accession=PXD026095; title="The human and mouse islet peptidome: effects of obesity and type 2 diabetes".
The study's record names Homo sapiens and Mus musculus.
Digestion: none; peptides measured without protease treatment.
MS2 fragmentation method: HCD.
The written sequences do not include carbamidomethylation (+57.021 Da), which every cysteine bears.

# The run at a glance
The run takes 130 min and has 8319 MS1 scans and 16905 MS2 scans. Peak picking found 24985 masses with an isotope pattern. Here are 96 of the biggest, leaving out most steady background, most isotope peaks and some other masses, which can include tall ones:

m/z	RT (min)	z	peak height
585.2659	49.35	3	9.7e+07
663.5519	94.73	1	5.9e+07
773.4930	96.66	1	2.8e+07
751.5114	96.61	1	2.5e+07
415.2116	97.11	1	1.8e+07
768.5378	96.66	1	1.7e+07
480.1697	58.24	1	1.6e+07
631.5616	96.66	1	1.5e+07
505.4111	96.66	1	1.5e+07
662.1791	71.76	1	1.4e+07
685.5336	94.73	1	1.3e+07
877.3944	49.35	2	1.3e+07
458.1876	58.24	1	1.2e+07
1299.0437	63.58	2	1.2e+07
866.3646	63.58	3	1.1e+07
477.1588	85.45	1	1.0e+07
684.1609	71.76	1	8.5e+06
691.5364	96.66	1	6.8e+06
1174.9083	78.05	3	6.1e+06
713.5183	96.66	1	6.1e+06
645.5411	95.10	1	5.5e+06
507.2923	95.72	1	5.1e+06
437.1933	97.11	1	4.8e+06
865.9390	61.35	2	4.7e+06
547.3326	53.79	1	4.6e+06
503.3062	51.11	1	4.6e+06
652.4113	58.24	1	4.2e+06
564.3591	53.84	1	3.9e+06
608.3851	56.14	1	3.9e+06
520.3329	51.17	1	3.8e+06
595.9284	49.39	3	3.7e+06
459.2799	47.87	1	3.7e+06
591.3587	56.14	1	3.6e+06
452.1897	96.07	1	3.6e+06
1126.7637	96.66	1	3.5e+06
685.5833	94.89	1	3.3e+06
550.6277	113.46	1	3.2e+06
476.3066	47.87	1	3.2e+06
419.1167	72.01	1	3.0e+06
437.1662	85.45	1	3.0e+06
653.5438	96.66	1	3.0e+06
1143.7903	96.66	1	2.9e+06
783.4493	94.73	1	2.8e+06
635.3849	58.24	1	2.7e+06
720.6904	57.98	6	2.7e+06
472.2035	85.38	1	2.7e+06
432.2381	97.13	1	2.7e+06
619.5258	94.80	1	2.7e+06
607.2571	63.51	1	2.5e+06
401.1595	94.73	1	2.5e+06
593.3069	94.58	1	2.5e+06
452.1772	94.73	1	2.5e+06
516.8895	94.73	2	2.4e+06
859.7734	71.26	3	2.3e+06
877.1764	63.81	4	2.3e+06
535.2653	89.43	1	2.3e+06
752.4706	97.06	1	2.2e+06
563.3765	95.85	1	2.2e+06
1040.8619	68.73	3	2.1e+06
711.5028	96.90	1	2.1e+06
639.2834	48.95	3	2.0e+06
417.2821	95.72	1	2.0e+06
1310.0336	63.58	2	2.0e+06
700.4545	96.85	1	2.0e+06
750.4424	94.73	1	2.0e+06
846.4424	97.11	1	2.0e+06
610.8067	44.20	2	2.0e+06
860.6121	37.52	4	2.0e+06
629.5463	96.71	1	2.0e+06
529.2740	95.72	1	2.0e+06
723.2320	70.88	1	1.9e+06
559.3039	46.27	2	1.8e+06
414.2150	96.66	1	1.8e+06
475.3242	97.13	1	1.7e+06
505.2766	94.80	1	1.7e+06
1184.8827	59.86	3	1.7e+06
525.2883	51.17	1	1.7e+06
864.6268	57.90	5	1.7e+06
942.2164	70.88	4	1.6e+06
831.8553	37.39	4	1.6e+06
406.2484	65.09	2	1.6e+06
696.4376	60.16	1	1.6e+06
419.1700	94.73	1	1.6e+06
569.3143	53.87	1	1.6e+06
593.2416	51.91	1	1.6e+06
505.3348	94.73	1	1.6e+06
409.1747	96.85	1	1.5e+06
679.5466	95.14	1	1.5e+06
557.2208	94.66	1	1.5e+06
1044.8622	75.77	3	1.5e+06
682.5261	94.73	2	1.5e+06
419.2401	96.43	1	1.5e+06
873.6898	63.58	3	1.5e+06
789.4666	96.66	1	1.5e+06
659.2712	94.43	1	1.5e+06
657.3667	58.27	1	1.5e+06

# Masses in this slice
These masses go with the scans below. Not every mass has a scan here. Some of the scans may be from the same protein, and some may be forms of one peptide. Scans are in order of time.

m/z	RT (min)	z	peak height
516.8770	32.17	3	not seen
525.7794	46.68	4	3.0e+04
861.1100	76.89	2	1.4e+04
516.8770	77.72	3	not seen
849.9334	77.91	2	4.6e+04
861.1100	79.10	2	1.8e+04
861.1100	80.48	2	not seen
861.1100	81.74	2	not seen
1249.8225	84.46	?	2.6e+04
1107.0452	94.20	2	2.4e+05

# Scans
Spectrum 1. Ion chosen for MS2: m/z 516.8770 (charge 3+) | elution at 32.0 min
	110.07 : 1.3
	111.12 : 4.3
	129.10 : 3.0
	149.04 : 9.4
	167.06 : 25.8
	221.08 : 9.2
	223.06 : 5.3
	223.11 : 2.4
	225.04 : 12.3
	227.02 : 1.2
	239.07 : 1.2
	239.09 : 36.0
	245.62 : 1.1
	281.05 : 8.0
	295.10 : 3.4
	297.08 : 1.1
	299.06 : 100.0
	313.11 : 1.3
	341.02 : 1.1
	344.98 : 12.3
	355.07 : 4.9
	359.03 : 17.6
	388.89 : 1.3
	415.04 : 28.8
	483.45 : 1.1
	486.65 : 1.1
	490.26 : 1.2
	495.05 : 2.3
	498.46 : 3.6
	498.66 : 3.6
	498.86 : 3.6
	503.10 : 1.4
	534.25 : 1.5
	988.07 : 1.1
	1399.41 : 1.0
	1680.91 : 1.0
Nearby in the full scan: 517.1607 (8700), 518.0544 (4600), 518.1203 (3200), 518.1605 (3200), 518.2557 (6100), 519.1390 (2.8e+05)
Peptide candidates:
- (ac)-M(ox)AESAESGGPPGAQDS	very low
- MFEPSFCFYTGY	very low
- (ac)-MAESAESGGPP(ox)GAQDS	very low
Protein: Ubiquilin-1 (Ubqln1, Q8R317, Mus musculus), if the peptide is right
Fragment annotation (best match):
y2	221.08

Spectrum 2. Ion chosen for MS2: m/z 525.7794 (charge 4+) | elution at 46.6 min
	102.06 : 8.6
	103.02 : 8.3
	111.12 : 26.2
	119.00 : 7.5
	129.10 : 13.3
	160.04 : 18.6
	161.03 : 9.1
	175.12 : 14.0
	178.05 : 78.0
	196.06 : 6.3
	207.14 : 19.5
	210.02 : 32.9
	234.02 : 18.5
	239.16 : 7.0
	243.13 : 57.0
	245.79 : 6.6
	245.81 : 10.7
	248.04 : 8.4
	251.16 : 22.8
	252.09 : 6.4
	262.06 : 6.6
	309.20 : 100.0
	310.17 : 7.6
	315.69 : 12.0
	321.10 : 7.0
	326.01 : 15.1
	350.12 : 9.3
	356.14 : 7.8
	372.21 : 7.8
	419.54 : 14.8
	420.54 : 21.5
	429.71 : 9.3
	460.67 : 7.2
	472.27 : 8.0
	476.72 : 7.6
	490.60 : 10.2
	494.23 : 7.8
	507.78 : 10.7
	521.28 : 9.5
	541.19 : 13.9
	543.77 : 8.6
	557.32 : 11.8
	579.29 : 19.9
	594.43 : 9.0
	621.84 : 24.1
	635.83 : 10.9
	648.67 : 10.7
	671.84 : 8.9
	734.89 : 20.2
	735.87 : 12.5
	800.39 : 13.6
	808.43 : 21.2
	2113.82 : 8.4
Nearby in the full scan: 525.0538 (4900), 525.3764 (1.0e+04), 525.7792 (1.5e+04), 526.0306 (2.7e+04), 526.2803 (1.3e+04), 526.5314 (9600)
Peptide candidates:
- GRRDFPEEVAIAEELGRR	high
Protein: Pro-glucagon (Gcg, P55095, Mus musculus)
Fragment annotation:
y1	175.12
y4++	251.16
y5++	315.69
y8++	472.27
y9++	507.78
y10++	557.32
y11++	621.84
y13++	734.89
y14++	808.43
b4++	243.13
b7++	429.71
b8++	494.23
b9++	543.77
b10++	579.29
b11++	635.83
b13++	735.87
b14++	800.39
prec-H2O++++	521.28
internal PEE	356.14
immonium E	102.06

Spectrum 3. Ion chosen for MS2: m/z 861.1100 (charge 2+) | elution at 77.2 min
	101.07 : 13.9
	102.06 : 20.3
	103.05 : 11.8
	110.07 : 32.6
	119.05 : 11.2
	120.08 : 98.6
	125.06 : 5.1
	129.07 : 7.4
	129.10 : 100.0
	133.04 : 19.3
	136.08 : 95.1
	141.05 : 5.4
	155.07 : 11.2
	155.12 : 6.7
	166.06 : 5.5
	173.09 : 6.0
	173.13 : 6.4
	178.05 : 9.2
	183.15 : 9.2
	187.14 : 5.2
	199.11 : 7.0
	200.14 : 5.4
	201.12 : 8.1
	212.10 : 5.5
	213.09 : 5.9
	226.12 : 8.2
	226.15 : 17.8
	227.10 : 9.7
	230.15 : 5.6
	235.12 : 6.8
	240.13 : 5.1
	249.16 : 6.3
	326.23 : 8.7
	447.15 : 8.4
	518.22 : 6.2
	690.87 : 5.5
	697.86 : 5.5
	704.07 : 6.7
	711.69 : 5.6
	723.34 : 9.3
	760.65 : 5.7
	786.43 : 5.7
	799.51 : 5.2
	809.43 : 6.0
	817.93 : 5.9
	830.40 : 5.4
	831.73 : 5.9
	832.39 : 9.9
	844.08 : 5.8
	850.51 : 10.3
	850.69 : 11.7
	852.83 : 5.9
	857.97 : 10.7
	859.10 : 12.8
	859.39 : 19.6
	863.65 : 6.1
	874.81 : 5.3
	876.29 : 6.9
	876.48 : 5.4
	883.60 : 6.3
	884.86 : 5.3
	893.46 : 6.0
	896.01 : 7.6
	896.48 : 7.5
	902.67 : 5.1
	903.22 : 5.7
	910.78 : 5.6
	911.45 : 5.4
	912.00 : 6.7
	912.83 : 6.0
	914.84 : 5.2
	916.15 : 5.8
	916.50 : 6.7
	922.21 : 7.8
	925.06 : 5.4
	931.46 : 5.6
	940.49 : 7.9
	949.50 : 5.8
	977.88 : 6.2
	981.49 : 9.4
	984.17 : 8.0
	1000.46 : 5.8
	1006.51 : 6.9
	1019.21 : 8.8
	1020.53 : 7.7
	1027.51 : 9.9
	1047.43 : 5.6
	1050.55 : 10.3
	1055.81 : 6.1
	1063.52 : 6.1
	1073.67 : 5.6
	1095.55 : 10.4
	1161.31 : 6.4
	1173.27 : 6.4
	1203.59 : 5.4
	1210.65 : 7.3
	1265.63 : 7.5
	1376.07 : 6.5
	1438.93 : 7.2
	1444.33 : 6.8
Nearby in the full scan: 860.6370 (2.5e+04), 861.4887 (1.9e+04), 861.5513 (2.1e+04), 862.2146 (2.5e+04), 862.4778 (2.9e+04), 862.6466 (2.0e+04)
Peptide candidates:
- KPIKVKKRRRKRK	low
Protein: MKIAA0297 protein (Tecpr2, Q6ZQE1, Mus musculus), if the peptide is right
Fragment annotation:
b2	226.15
y1-H2O	129.10

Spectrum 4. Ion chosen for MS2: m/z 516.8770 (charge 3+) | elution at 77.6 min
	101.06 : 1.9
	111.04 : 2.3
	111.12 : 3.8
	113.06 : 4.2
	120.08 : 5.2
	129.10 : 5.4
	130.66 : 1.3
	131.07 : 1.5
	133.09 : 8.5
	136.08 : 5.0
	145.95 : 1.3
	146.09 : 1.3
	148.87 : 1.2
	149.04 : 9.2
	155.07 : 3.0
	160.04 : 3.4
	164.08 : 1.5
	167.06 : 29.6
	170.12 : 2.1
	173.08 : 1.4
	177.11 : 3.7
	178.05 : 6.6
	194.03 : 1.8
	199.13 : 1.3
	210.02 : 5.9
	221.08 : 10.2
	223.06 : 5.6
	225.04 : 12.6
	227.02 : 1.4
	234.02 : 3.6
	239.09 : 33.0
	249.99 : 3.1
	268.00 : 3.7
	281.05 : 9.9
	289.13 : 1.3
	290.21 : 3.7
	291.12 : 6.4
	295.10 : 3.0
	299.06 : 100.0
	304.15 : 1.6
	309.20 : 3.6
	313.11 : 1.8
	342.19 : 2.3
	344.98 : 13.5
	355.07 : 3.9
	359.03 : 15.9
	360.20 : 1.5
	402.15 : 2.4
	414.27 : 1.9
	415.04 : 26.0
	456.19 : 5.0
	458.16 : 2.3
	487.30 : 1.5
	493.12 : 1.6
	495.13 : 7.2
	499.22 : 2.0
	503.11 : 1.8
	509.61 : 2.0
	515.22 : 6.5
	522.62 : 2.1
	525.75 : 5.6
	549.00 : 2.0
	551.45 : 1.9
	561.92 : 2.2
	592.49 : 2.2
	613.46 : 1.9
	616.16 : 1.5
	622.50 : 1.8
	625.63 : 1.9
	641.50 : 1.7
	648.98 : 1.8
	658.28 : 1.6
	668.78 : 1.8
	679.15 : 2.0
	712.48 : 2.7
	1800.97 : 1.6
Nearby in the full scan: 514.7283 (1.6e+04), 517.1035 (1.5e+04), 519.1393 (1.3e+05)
Peptide candidates:
- (ac)-M(ox)AESAESGGPPGAQDS	low
- DPDDEGEGEDGLSIT	very low
- (ac)-MAESAESGGPP(ox)GAQDS	very low
Protein: Ubiquilin-1 (Ubqln1, Q8R317, Mus musculus), if the peptide is right
Fragment annotation (best match):
y2	221.08
y4-H2O	402.15

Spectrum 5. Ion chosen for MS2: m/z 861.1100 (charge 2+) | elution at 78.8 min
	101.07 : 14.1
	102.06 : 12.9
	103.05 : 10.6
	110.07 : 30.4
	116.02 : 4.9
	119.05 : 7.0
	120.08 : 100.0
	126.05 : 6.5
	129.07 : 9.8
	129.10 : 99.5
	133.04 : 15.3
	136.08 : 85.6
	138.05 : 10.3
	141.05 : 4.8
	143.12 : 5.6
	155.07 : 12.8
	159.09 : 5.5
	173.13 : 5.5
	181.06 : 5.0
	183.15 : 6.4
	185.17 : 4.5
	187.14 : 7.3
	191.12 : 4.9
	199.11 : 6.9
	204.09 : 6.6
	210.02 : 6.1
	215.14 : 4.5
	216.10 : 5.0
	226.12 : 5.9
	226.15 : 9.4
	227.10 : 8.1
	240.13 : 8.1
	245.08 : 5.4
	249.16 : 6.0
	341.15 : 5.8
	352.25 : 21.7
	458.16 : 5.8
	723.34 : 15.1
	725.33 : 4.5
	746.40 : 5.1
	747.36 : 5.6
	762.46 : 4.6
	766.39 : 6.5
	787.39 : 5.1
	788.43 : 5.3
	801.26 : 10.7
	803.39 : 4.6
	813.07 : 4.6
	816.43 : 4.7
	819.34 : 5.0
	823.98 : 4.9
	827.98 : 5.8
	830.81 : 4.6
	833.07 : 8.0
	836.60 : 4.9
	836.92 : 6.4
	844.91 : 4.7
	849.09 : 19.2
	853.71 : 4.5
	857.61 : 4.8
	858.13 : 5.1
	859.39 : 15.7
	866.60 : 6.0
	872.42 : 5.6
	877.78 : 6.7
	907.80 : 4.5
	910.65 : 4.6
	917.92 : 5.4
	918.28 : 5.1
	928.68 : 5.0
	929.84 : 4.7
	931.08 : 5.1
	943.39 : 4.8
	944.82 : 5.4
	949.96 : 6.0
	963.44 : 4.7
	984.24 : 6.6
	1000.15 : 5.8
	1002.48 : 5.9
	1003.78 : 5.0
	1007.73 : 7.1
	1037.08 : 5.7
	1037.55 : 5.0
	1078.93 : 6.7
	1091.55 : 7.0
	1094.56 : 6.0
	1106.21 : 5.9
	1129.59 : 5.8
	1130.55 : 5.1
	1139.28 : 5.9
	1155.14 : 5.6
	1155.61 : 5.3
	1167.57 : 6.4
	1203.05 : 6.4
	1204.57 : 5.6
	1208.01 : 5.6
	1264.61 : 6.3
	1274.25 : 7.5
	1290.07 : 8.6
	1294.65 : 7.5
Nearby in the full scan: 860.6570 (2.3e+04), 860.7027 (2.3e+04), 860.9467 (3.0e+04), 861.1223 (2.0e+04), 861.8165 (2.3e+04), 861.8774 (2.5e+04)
Peptide candidates:
- KPIKVKKRRRKRK	low
Protein: MKIAA0297 protein (Tecpr2, Q6ZQE1, Mus musculus), if the peptide is right
Fragment annotation:
b2	226.15
y1-H2O	129.10

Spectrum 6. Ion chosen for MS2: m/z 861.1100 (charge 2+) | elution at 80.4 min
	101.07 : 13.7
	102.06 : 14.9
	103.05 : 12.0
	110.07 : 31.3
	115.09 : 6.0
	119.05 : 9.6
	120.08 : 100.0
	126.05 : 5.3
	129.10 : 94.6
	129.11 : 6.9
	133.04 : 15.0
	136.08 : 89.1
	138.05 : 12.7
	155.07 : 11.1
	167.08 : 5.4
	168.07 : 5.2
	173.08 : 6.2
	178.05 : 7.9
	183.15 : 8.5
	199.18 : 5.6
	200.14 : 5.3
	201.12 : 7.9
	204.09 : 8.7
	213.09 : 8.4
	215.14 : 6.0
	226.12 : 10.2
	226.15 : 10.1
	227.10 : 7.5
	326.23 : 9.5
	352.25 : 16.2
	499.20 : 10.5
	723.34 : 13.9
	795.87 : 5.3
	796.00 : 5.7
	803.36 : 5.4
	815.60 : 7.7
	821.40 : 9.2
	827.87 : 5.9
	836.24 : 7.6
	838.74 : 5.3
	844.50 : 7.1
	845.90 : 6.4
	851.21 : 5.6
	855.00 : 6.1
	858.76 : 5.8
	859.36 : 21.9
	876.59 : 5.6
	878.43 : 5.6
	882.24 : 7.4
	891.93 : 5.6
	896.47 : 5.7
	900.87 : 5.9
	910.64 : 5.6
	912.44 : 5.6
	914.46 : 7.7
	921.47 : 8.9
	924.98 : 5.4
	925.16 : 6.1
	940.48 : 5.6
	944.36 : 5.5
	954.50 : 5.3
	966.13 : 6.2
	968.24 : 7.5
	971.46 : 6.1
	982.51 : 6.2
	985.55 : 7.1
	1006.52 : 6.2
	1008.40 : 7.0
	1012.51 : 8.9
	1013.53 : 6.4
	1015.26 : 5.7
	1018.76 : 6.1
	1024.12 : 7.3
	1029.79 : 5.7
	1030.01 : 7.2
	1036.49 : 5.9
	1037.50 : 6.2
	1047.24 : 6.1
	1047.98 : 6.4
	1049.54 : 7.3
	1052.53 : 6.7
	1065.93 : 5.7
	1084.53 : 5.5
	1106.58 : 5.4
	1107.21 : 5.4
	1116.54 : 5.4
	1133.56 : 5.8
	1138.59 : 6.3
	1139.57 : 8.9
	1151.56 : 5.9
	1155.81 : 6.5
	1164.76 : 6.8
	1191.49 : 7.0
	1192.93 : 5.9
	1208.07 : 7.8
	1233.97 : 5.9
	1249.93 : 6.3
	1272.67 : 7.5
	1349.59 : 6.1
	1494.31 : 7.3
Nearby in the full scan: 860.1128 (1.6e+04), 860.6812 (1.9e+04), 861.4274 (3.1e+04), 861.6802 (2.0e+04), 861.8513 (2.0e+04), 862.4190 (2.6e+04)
Peptide candidates:
- KPIKVKKRRRKRK	low
Protein: MKIAA0297 protein (Tecpr2, Q6ZQE1, Mus musculus), if the peptide is right
Fragment annotation:
y8	1155.81
b2	226.15
y1-H2O	129.10
immonium R	129.11

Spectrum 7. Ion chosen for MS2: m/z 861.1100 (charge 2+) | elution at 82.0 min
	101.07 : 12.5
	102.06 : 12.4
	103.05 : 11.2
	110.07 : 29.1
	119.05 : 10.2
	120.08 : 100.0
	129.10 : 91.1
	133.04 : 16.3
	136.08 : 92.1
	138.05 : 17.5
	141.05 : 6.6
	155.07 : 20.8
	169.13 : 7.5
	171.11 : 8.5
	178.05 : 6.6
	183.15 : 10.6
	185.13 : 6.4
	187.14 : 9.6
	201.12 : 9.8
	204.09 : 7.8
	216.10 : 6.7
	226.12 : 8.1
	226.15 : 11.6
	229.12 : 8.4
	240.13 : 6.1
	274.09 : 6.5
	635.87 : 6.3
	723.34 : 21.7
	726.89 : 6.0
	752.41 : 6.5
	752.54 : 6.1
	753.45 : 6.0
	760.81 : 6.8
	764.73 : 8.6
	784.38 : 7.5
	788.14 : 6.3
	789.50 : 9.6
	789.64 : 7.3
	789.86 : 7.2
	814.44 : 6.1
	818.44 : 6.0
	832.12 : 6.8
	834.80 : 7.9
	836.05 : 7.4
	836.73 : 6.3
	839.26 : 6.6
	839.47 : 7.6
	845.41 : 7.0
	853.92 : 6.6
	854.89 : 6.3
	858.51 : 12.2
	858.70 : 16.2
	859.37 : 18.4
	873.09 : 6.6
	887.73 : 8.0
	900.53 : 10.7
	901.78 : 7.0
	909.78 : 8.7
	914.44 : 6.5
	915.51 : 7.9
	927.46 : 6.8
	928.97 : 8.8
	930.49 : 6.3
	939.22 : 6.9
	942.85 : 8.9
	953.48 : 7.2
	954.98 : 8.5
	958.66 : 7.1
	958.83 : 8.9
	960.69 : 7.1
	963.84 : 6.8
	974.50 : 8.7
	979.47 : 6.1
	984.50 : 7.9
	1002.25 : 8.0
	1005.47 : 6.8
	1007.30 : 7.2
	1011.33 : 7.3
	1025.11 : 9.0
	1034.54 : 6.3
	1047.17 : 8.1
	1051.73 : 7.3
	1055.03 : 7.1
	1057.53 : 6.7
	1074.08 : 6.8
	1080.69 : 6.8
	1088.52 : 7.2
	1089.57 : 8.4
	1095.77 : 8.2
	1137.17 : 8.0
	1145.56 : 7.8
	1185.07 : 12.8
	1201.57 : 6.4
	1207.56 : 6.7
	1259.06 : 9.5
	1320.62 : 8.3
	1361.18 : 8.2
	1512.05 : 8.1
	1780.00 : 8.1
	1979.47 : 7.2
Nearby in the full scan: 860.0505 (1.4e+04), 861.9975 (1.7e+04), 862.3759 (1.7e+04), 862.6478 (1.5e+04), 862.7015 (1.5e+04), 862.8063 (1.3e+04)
Peptide candidates:
- KPIKVKKRRRKRK	low
Protein: MKIAA0297 protein (Tecpr2, Q6ZQE1, Mus musculus), if the peptide is right
Fragment annotation:
b2	226.15
y1-H2O	129.10
b8-H2O	960.69

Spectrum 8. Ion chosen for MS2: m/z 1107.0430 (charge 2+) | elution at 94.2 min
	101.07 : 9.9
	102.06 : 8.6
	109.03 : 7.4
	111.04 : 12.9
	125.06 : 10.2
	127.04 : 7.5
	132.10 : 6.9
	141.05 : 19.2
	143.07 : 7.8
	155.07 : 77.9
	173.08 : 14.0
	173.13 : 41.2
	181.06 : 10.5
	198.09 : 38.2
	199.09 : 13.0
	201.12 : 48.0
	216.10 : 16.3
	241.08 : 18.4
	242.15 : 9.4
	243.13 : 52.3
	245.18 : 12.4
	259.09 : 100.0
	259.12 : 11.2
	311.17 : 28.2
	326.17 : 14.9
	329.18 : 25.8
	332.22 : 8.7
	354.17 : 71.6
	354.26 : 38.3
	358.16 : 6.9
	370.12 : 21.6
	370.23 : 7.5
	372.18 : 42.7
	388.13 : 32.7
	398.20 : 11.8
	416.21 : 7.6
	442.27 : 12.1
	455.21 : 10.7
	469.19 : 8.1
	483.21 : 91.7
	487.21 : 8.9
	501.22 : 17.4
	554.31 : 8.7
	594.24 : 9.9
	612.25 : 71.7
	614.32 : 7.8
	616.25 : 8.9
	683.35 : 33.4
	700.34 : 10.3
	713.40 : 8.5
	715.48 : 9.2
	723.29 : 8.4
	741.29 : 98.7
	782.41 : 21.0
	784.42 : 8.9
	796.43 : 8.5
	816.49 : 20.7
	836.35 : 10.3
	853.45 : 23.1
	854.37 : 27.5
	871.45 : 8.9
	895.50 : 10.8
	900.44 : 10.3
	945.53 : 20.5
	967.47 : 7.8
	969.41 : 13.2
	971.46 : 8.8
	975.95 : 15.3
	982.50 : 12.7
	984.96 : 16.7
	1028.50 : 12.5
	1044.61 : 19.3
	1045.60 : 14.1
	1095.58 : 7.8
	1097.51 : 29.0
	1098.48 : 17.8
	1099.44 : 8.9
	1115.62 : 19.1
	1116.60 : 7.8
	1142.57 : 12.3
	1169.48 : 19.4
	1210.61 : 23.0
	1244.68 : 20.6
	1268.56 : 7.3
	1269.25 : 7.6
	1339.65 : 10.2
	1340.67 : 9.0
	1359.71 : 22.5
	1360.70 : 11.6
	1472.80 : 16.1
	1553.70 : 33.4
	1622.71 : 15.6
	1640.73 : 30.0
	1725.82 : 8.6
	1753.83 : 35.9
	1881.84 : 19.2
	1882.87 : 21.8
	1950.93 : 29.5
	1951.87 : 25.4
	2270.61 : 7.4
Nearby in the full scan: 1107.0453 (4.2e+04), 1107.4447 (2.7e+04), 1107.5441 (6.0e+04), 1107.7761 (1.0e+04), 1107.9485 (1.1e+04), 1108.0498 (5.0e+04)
Peptide candidates:
- (pyro)-QELEEELDEAVERSLQSIL	high
Protein: Neuroendocrine convertase 2 (Pcsk2, P21661, Mus musculus)
Fragment annotation:
y1	132.10
y2	245.18
y3	332.22
y7	816.49
y8	945.53
y9	1044.61
y11	1244.68
y12	1359.71
y13	1472.80
b2	241.08
b3	354.17
b4	483.21
b5	612.25
b6	741.29
b7	854.37
b8	969.41
b10	1169.48
b11	1268.56
b13	1553.70
b14	1640.73
b17++	984.96
y4-H2O	442.27
b5-H2O	594.24
b6-H2O	723.29
b14-H2O	1622.71
b17-NH3	1951.87
b17-H2O++	975.95
a3	326.17
a4	455.21
internal SL-CO	173.13
internal QS-H2O	198.09
internal SL	201.12
internal QS	216.10
internal LQ	242.15
internal EL	243.13
internal EE	259.09
internal SLQ-H2O	311.17
internal SLQ	329.18
internal ELD	358.16
internal EEE-H2O	370.12
internal ELE	372.18
internal EEE	388.13
internal SLQS	416.21
internal EELD	487.21
internal ELEE	501.22
immonium Q	101.07
immonium E	102.06
internal QS-H2O 13C	199.09
y9 13C	1045.60
y12 13C	1360.70

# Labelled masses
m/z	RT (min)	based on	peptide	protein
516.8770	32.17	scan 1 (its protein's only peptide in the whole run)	(ac)-M(ox)AESAESGGPPGAQDS (only a guess)	Ubqln1, if the peptide is right (rests on one peptide)
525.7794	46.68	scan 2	GRRDFPEEVAIAEELGRR	Gcg
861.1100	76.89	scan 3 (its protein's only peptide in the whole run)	KPIKVKKRRRKRK (uncertain)	Tecpr2, if the peptide is right (rests on one peptide)
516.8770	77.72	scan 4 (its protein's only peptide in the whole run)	(ac)-M(ox)AESAESGGPPGAQDS (only a guess)	Ubqln1, if the peptide is right (rests on one peptide)
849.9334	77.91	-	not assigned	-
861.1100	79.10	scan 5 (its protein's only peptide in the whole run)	KPIKVKKRRRKRK (uncertain)	Tecpr2, if the peptide is right (rests on one peptide)
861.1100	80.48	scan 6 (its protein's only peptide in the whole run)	KPIKVKKRRRKRK (uncertain)	Tecpr2, if the peptide is right (rests on one peptide)
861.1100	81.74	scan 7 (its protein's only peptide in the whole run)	KPIKVKKRRRKRK (uncertain)	Tecpr2, if the peptide is right (rests on one peptide)
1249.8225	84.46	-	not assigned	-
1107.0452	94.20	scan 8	(pyro)-QELEEELDEAVERSLQSIL	Pcsk2